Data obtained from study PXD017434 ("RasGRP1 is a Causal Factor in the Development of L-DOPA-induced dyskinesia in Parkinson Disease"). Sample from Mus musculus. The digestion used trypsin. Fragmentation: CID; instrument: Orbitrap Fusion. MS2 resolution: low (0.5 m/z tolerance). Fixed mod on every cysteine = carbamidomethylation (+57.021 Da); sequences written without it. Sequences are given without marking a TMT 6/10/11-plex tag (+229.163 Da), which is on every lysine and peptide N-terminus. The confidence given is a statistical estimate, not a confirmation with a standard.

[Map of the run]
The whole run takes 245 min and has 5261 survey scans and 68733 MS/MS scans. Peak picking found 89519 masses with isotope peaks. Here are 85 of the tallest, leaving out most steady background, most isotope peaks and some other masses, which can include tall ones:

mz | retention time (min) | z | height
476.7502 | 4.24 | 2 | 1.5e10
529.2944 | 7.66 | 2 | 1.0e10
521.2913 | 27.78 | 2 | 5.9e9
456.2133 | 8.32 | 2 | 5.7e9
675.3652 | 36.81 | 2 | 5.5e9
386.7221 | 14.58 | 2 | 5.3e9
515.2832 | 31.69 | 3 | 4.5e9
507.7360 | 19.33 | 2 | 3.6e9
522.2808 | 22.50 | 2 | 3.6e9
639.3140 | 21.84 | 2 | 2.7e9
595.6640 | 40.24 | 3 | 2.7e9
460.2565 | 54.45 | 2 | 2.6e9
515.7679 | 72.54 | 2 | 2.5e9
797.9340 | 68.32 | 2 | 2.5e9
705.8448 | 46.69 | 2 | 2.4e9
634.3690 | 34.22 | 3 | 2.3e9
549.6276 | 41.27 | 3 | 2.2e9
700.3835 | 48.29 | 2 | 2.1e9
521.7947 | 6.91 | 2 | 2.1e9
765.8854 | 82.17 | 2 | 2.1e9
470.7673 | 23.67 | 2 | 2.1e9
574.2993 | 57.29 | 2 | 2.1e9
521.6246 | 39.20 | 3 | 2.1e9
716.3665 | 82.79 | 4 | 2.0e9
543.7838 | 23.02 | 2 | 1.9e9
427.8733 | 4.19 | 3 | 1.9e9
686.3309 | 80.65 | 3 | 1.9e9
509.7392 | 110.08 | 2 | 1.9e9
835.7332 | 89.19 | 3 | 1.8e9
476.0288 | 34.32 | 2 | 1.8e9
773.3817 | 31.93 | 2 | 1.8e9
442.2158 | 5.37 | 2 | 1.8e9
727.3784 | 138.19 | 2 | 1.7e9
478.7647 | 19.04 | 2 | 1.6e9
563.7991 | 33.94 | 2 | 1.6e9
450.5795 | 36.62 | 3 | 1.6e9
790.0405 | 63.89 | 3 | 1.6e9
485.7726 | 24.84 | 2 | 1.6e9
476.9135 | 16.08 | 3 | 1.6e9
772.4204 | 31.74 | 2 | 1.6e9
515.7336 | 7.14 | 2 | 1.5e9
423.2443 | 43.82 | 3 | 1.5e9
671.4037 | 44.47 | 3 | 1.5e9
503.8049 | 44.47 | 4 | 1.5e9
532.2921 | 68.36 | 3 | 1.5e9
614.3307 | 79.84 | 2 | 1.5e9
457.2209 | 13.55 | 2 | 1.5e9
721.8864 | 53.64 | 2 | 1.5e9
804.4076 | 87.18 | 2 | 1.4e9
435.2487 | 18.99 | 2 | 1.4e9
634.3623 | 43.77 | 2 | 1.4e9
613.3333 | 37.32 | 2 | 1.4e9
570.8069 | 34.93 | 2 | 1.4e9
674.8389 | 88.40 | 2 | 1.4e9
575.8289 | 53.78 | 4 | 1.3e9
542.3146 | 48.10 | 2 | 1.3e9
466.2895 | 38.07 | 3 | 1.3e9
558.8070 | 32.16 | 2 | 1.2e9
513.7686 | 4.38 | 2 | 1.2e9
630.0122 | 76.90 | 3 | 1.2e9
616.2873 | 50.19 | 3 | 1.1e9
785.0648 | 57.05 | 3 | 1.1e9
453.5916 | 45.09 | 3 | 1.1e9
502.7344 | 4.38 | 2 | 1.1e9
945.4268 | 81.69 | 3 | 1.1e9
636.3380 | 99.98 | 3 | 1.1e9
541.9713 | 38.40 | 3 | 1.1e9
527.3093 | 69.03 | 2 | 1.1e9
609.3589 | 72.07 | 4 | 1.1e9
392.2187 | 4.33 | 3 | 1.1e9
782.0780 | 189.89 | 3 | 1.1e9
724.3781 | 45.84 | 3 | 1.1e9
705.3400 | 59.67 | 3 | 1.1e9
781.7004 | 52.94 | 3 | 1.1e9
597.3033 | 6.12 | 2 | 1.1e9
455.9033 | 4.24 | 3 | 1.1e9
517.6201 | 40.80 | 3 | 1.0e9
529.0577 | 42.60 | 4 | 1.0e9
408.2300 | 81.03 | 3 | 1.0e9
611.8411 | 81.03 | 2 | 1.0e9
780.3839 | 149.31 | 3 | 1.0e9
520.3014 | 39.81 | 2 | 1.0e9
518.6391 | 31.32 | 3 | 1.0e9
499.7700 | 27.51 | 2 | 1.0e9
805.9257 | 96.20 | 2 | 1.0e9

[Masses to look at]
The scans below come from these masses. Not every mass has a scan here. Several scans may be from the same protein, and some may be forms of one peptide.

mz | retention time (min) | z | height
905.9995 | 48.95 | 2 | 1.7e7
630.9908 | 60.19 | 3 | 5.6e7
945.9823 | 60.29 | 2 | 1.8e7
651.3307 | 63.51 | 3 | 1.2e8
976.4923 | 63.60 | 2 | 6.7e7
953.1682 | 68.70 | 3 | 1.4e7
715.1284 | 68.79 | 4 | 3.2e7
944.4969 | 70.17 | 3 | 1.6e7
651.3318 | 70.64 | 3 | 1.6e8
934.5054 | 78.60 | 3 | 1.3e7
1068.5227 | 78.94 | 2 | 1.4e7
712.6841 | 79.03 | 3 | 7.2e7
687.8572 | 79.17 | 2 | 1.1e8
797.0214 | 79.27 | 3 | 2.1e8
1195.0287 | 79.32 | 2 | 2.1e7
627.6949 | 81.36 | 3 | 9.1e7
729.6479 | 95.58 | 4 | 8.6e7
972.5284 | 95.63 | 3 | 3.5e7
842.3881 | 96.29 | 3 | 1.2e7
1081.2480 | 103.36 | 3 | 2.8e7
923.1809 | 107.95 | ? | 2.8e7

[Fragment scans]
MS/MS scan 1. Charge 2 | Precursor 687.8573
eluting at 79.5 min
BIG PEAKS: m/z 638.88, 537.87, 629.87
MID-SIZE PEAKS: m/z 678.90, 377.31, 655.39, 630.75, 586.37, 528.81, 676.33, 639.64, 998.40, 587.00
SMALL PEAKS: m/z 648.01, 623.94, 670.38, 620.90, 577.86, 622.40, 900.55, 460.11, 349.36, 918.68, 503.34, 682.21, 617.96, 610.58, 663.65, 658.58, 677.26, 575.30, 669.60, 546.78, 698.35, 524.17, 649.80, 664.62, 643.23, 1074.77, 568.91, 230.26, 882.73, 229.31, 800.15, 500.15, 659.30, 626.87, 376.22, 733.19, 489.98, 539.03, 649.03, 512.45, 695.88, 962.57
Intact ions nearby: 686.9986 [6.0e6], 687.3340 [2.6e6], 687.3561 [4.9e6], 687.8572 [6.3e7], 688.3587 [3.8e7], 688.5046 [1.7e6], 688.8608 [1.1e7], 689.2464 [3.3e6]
Match: FPSKSS(ph)PS
Chance of being right: 85%
Next best: none in contention
Source protein: Sodium-driven chloride bicarbonate exchanger (Slc4a10, Q5DTL9)
Explained peaks: a1 (349.36) | b1 (377.31) | b5^2 (503.34) | b6-H3PO4^2 (537.87) | b7-H3PO4^2 (586.37) | prec-H3PO4^2 (638.88) | prec-H2O^2 (678.90) | b4 (918.68) | y7 (998.40) | b6-H3PO4 (1074.77)

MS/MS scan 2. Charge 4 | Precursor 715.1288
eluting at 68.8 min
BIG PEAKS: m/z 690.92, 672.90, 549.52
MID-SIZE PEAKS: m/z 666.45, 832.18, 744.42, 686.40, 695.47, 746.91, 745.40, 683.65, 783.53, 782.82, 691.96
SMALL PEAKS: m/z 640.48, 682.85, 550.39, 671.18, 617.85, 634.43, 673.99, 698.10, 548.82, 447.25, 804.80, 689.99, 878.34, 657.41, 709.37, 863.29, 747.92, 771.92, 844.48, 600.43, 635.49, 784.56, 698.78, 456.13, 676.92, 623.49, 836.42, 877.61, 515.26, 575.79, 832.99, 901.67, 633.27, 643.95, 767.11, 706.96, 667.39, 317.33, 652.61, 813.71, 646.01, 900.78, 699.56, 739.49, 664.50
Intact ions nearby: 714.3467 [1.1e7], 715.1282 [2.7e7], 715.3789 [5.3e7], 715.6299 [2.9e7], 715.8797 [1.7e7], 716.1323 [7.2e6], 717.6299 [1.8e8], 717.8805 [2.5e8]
Match: SPGEAKS(ph)PAEPKS(ph)PAEAK
Chance of being right: 98%
Next best: none in contention
Source protein: Neurofilament heavy polypeptide (Nefh, P19246)
Explained peaks: b7-H3PO4^2 (549.52) | y8-H3PO4^2 (634.43) | b5 (671.18) | b13-H3PO4^3 (672.90) | prec-H3PO4^4 (690.92) | b10-H3PO4^2 (698.10) | y5 (744.42) | y5+i (745.40) | y11^2 (832.18)

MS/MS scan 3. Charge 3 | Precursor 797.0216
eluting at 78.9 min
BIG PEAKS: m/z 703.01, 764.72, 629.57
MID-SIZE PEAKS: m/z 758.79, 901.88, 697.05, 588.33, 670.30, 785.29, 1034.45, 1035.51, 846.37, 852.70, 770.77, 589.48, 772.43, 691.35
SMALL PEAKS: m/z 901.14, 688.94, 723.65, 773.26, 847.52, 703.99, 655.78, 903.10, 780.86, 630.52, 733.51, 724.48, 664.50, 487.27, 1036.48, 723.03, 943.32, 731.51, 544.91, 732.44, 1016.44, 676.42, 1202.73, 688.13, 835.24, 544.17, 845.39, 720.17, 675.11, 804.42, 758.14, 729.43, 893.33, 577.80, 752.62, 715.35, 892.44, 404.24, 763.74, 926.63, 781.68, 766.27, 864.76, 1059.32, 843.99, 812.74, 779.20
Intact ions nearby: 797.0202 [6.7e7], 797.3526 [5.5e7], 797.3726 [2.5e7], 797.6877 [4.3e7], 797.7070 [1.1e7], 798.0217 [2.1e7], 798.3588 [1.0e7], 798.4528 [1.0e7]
Match: DSGLEDGRES(ph)PSFDTPSQR
Chance of being right: 98%
Next best: none in contention
Source protein: Sodium-driven chloride bicarbonate exchanger (Slc4a10, Q5DTL9)
Explained peaks: y4 (487.27) | y5 (588.33) | y5+i (589.48) | b10-H3PO4^2 (629.57) | y6 (703.01) | y6+i (703.99) | b5 (731.51) | prec-H3PO4^3 (764.72) | y13^2 (772.43) | y14-H3PO4^2 (780.86) | b6 (846.37) | b6+i (847.52) | b14-H3PO4^2 (852.70) | b14^2 or y16-H3PO4^2 (901.88) | y9-H2O (1016.44) | y9 (1034.45)

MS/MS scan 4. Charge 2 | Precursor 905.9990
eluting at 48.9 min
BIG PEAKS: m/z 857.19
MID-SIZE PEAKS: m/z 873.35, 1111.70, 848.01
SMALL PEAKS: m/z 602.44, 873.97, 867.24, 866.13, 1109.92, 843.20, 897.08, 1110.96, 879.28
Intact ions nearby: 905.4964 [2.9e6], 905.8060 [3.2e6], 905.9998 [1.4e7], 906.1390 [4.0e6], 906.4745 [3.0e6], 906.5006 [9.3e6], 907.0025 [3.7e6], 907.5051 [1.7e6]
Match: SPAEAKS(ph)PEK
Chance of being right: 45%
Next best: S(ph)PAEAKSPEK (15%)
Same sequence; the site is what is uncertain.
Source protein: Neurofilament heavy polypeptide (Nefh, P19246), if the peptide is right
Explained peaks, assuming the first: y3 (602.44) | prec-H3PO4^2 (857.19) | b7-H3PO4 (1111.70)

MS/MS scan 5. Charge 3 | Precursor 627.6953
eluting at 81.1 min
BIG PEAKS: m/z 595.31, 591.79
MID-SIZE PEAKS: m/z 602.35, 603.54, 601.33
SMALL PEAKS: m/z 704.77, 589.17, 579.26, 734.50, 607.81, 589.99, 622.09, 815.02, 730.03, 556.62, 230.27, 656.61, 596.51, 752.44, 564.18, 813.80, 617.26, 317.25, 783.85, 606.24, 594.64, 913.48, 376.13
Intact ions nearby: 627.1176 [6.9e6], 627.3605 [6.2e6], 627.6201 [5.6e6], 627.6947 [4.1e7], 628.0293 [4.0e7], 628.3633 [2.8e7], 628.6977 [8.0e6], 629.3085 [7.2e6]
Match: SPIEVKS(ph)PEK
Chance of being right: 75%
Next best: none in contention
Source protein: Neurofilament heavy polypeptide (Nefh, P19246), if the peptide is right
Explained peaks: b7-H3PO4^2 (591.79) | prec-H3PO4^3 (595.31) | y3 (602.35) | b9-H3PO4^2 (704.77)

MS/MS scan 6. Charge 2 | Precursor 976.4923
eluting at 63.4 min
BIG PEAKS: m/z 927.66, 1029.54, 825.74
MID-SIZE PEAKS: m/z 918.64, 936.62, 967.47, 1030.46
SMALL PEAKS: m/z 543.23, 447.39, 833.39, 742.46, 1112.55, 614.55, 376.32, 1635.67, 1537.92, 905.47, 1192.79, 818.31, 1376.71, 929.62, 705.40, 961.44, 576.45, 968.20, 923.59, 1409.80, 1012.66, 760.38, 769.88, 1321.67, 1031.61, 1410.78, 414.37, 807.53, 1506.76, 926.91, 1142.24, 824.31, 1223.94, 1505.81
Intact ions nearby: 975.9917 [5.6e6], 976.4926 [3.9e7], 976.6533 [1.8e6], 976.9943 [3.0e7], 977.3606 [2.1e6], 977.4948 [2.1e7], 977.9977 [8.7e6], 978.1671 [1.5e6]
Match: SPEAQT(ph)PVQEEAK
Chance of being right: 99%
Next best: none in contention
Source protein: Neurofilament heavy polypeptide (Nefh, P19246)
Explained peaks: y1 (376.32) | y2 (447.39) | b3 (543.23) | y3 (576.45) | b4 (614.55) | y4 (705.40) | b5 (742.46) | y12^2 (818.31) | b6-H3PO4 (825.74) | y5 (833.39) | b6-H2O (905.47) | prec-H3PO4^2 (927.66) | prec-H2O^2 (967.47) | y7 (1029.54) | y7+i (1030.46) | y8-H3PO4 (1112.55) | y8-H2O (1192.79) | b10 (1376.71) | b11 (1505.81) | b11+i (1506.76) | y12-H3PO4 (1537.92) | y12 (1635.67)

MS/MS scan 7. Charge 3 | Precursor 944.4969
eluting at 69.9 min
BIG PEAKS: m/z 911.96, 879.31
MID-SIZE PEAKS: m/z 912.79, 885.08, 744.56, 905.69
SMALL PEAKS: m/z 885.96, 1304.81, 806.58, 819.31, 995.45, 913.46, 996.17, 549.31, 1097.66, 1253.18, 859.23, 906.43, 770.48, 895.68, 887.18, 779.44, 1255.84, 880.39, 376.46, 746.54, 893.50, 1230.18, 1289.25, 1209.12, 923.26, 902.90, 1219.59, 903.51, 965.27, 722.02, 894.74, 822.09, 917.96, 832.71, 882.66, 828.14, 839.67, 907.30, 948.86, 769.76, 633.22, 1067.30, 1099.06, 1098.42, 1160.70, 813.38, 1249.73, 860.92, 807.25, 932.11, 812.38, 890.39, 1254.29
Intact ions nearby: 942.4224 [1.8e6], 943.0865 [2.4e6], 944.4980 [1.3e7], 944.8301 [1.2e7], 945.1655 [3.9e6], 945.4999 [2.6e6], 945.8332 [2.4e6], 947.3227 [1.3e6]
Match: SPGEAKS(ph)PAEAKS(ph)PAEAK
Chance of being right: 85%
Next best: S(ph)PGEAKSPAEAKS(ph)PAEAK (10%)
Same sequence; the site is what is uncertain.
Source protein: Neurofilament heavy polypeptide (Nefh, P19246)
Explained peaks, assuming the first: y1 (376.46) | b7-H3PO4^2 (549.31) | y5 (744.56) | prec-H3PO4^3 (911.96) | b13-H3PO4^2 (995.45) | b7-H3PO4 (1097.66)

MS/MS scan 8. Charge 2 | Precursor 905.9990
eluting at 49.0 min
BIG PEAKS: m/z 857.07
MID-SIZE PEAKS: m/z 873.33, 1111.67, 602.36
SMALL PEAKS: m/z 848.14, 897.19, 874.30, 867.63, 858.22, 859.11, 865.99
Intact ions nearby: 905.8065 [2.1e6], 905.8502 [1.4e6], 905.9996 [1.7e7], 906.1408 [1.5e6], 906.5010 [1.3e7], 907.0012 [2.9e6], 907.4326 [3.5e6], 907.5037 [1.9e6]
Match: SPAEAKS(ph)PEK
Chance of being right: 45%
Next best: S(ph)PAEAKSPEK (15%)
Same sequence; the site is what is uncertain.
Source protein: Neurofilament heavy polypeptide (Nefh, P19246), if the peptide is right
Explained peaks, assuming the first: y3 (602.36) | prec-H3PO4^2 (857.07) | prec-H2O^2 (897.19) | b7-H3PO4 (1111.67)

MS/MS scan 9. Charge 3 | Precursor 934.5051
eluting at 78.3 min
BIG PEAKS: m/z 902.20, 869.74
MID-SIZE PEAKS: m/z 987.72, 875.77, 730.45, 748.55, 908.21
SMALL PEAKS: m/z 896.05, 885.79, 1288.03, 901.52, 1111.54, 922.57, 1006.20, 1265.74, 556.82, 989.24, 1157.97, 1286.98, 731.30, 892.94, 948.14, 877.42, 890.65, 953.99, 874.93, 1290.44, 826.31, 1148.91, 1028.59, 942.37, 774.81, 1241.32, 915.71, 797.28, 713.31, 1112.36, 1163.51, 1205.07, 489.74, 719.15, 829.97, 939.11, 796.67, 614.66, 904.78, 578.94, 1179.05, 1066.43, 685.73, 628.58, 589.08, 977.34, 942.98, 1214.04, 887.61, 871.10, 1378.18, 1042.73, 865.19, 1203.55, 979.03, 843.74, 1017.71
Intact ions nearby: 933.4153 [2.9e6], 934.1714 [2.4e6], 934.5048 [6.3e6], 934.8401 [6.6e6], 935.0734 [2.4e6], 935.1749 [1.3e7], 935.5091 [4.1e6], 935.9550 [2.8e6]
Match: SPAEAKS(ph)PAAVKS(ph)PGEAK
Chance of being right: 80%
Next best: S(ph)PAEAKSPAAVKS(ph)PGEAK (10%)
Same sequence; the site is what is uncertain.
Source protein: Neurofilament heavy polypeptide (Nefh, P19246)
Explained peaks, assuming the first: b7-H3PO4^2 (556.82) | y5 (730.45) | y5+i (731.30) | prec-H3PO4^3 (902.20) | b13-H3PO4^2 (987.72) | b7-H3PO4 (1111.54) | b7-H3PO4+i (1112.36)

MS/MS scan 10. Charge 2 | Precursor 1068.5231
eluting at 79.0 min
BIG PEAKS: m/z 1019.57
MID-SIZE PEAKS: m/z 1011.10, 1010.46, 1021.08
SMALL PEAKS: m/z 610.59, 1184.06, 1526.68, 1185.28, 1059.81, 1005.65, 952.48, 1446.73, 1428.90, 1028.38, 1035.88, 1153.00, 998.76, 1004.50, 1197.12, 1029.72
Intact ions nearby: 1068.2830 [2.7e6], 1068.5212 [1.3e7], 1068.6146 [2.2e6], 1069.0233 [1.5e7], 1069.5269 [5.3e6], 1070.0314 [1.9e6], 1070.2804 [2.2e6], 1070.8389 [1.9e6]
Match: NDVSRENST(ph)VDFSK
Chance of being right: 25%
Next best: NDVS(ph)RENSTVDFSK (20%); NDVSRENS(ph)TVDFSK (10%)
Same sequence; the site is what is uncertain.
Source protein: Sodium-driven chloride bicarbonate exchanger (Slc4a10, Q5DTL9), if the peptide is right
Explained peaks, assuming the first: y3 (610.59) | y6 (1005.65) | prec-H3PO4^2 (1019.57) | prec-H2O^2 (1059.81) | b11-H3PO4 (1428.90) | b11 (1526.68)

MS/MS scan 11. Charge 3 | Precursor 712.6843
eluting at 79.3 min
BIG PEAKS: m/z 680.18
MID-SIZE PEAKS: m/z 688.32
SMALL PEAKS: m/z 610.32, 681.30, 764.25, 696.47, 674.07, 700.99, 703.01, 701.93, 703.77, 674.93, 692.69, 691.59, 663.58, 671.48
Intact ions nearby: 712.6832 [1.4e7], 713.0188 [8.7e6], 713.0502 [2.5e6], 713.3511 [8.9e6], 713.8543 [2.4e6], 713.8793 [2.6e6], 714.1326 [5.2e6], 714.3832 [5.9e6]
Match: NDVSRENS(ph)TVDFSK
Chance of being right: 25%
Next best: NDVS(ph)RENSTVDFSK (15%); NDVSRENST(ph)VDFSK (15%); NDVSRENSTVDFS(ph)K (5%)
Same sequence; the site is what is uncertain.
Source protein: Sodium-driven chloride bicarbonate exchanger (Slc4a10, Q5DTL9), if the peptide is right
Explained peaks, assuming the first: y3 (610.32) | prec-H3PO4^3 (680.18)

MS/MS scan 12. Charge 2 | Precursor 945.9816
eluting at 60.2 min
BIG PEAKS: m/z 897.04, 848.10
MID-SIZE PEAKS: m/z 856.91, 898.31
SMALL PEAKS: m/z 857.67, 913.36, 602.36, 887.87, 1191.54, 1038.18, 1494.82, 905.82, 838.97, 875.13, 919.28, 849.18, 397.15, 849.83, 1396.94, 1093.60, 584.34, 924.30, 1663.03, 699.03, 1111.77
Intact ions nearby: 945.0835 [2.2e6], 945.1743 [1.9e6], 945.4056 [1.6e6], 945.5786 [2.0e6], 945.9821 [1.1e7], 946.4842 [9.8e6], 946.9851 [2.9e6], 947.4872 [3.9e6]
Match: S(ph)PAEAKS(ph)PEK
Chance of being right: 90%
Next best: none in contention
Source protein: Neurofilament heavy polypeptide (Nefh, P19246)
Explained peaks: b1 (397.15) | y3 (602.36) | prec-H3PO4^2 (897.04) | b7-H3PO4 (1191.54) | y9-H3PO4 (1396.94)

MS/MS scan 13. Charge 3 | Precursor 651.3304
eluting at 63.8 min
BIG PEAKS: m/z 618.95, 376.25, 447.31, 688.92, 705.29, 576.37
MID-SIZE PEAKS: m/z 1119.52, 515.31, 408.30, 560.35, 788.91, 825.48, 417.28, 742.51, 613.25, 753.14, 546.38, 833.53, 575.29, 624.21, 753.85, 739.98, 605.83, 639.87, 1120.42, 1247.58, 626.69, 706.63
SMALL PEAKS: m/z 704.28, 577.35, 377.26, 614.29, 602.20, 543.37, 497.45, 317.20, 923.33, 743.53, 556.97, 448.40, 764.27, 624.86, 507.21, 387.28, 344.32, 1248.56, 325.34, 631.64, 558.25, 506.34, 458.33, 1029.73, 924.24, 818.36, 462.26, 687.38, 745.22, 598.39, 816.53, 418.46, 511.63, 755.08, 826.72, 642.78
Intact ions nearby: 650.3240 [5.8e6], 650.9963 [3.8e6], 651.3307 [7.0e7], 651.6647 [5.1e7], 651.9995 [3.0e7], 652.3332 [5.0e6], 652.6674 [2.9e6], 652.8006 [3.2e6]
The same neutral mass as scan 6, in a different charge state and at about the same time. Recurring here: scan 6's b3, b5, y1, y2, y3, y5 and y12^2.
Match: SPEAQT(ph)PVQEEAK
Chance of being right: 99%
Next best: none in contention
Source protein: Neurofilament heavy polypeptide (Nefh, P19246)
Explained peaks: b1 (317.20) | y1 (376.25) | y1+i (377.26) | y5^2 (417.28) | y2 (447.31) | y2+i (448.40) | a3 or y7^2 (515.31) | b3 (543.37) | y8-H3PO4^2 (556.97) | y3-H2O (558.25) | b8^2 (560.35) | b9-H3PO4^2 (575.29) | y3 (576.37) | y3+i (577.35) | y8^2 (605.83) | prec-H3PO4^3 (618.95) | b9^2 (624.21) | b10-H3PO4^2 (639.87) | y4-H2O (687.38) | b10^2 (688.92) | b11-H3PO4^2 (704.28) | y10^2 or y4 (705.29) | b12-H3PO4^2 (739.98) | b5 (742.51) | b5+i (743.53) | b11^2 (753.14) | b12^2 (788.91) | y5-NH3 (816.53) | y12^2 (818.36) | b6-H3PO4 (825.48) | y5 (833.53) | b6 (923.33) | b6+i (924.24) | b8 (1119.52) | b8+i (1120.42) | b9 (1247.58) | b9+i (1248.56)

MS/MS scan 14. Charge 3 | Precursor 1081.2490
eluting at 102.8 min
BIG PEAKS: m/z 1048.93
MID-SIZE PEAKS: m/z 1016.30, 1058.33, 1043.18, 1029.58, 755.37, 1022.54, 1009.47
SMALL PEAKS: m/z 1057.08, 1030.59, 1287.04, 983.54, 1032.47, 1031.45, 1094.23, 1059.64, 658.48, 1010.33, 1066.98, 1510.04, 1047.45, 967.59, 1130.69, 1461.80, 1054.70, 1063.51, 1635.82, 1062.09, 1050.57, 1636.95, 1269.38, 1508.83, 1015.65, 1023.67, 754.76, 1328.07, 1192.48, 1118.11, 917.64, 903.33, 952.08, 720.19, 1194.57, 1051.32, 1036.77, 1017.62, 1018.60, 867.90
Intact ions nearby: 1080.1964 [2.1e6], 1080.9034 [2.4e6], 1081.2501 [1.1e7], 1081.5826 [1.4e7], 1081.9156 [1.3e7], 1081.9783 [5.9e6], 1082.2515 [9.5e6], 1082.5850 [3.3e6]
Match: AKPLDVKS(ph)PEAQT(ph)PVQEEAK
Chance of being right: 99%
Next best: none in contention
Source protein: Neurofilament heavy polypeptide (Nefh, P19246)
Explained peaks: b2 (658.48) | b5 (983.54) | b12^2 (1016.30) | y7 (1029.58) | y7+i (1030.59) | prec-H3PO4^3 (1048.93) | b13-H3PO4^2 (1058.33)

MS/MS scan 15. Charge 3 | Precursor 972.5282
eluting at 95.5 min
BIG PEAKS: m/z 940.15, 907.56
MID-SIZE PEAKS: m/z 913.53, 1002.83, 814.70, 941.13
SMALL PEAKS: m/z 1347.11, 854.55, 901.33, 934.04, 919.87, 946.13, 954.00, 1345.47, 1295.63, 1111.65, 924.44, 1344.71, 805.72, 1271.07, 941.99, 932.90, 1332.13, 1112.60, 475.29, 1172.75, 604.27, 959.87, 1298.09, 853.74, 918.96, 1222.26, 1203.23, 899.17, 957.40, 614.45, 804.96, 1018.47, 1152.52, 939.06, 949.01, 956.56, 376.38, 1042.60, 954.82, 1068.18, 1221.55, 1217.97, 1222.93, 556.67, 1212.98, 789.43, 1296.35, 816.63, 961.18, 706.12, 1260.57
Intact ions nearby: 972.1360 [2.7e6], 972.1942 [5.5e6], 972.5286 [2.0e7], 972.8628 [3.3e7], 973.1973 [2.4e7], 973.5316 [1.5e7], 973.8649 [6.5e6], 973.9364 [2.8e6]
Match: SPAEAKS(ph)PAEAKS(ph)PIEVK
Chance of being right: 90%
Next best: S(ph)PAEAKSPAEAKS(ph)PIEVK (10%)
Same sequence; the site is what is uncertain.
Source protein: Neurofilament heavy polypeptide (Nefh, P19246)
Explained peaks, assuming the first: prec-H3PO4^3 (940.15) | b13-H3PO4^2 (1002.83) | b7-H3PO4 (1111.65) | b7-H3PO4+i (1112.60)

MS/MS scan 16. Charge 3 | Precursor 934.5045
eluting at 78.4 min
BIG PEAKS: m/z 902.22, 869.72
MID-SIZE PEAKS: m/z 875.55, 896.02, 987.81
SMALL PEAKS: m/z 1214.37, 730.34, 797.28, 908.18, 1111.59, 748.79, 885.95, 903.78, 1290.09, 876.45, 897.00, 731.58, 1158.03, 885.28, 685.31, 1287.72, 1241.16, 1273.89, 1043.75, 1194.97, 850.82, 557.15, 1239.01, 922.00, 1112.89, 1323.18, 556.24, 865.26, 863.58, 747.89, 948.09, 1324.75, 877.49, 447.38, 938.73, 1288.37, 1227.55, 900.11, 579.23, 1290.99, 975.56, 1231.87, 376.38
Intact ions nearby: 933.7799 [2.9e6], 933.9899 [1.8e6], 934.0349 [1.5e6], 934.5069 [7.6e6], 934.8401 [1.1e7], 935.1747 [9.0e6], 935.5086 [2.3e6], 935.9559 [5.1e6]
Match: SPAEAKS(ph)PAAVKS(ph)PGEAK
Chance of being right: 85%
Next best: S(ph)PAEAKSPAAVKS(ph)PGEAK (15%)
Same sequence; the site is what is uncertain.
Source protein: Neurofilament heavy polypeptide (Nefh, P19246)
Explained peaks, assuming the first: b5 (685.31) | y5 (730.34) | y10^2 (748.79) | prec-H3PO4^3 (902.22) | b13-H3PO4^2 (987.81) | b7-H3PO4 (1111.59)

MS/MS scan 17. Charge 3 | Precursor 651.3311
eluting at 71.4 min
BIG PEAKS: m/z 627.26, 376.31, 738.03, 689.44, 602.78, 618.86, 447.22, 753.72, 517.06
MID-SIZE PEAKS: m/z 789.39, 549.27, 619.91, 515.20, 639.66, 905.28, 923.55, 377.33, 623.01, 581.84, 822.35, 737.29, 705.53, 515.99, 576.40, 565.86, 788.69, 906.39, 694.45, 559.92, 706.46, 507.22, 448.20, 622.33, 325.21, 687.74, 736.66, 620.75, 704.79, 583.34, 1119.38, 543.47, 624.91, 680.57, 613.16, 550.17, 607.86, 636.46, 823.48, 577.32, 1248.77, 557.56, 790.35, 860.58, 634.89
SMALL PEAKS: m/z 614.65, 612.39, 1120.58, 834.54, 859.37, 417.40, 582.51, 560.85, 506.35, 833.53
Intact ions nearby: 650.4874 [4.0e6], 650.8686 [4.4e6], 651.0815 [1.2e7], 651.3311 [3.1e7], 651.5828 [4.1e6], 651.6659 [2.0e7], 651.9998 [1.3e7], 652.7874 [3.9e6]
The same neutral mass as scan 6, in a different charge state, but 8 min later. A modification may sit on another residue here, which would move the fragments between the two sites. Recurring here: scan 6's y1, y2, y3, y4 and y5.
Match: S(ph)PEAQTPVQEEAK
Chance of being right: 95%
Next best: none in contention
Source protein: Neurofilament heavy polypeptide (Nefh, P19246)
Explained peaks: y1 (376.31) | y1+i (377.33) | y5^2 (417.40) | y2 (447.22) | y2+i (448.20) | y7^2 (515.20) | y8^2 (565.86) | y3 (576.40) | y3+i (577.32) | prec-H3PO4^3 (618.86) | b4 (694.45) | y4 (705.53) | y4+i (706.46) | b11^2 (753.72) | b12^2 (788.69) | b5 (822.35) | b5+i (823.48) | y5 (833.53) | b6 (923.55) | b8 (1119.38)

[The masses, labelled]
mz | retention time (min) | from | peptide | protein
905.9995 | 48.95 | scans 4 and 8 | SPAEAKS(ph)PEK (only a guess) | Nefh, if the peptide is right
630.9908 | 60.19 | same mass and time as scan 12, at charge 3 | S(ph)PAEAKS(ph)PEK | Nefh
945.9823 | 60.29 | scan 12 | S(ph)PAEAKS(ph)PEK | Nefh
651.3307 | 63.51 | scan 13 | SPEAQT(ph)PVQEEAK | Nefh
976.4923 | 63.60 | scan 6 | SPEAQT(ph)PVQEEAK | Nefh
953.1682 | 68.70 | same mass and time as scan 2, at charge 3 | SPGEAKS(ph)PAEPKS(ph)PAEAK | Nefh
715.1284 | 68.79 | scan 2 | SPGEAKS(ph)PAEPKS(ph)PAEAK | Nefh
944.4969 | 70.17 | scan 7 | SPGEAKS(ph)PAEAKS(ph)PAEAK (site uncertain) | Nefh
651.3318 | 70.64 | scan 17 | S(ph)PEAQTPVQEEAK | Nefh
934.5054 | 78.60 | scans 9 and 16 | SPAEAKS(ph)PAAVKS(ph)PGEAK (site uncertain) | Nefh
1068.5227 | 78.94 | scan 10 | NDVSRENST(ph)VDFSK (only a guess) | Slc4a10, if the peptide is right
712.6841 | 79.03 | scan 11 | NDVSRENS(ph)TVDFSK (only a guess) | Slc4a10, if the peptide is right
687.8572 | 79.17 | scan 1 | FPSKSS(ph)PS | Slc4a10
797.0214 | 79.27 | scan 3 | DSGLEDGRES(ph)PSFDTPSQR | Slc4a10
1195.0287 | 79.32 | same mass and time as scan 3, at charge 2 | DSGLEDGRES(ph)PSFDTPSQR | Slc4a10
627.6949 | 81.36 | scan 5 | SPIEVKS(ph)PEK (uncertain) | Nefh, if the peptide is right
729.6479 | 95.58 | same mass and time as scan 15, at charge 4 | SPAEAKS(ph)PAEAKS(ph)PIEVK (site uncertain) | Nefh
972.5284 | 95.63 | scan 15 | SPAEAKS(ph)PAEAKS(ph)PIEVK (site uncertain) | Nefh
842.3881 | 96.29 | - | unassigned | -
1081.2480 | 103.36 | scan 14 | AKPLDVKS(ph)PEAQT(ph)PVQEEAK | Nefh
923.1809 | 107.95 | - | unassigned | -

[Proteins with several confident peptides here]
- Scans 1 and 3: 2 peptides of Sodium-driven chloride bicarbonate exchanger (Slc4a10, Q5DTL9). These scans cover residues 80-98 and 1111-1118 of its 1118 residues. Scans 10 and 11 may belong here too.
- Scans 2, 6, 7, 9, 12, 13, 14, 15, 16 and 17: 7 peptides of Neurofilament heavy polypeptide (Nefh, P19246). These scans cover residues 679-696, 727-768, 783-792 and 827-846 of its 1090 residues. Scans 4, 5 and 8 may belong here too.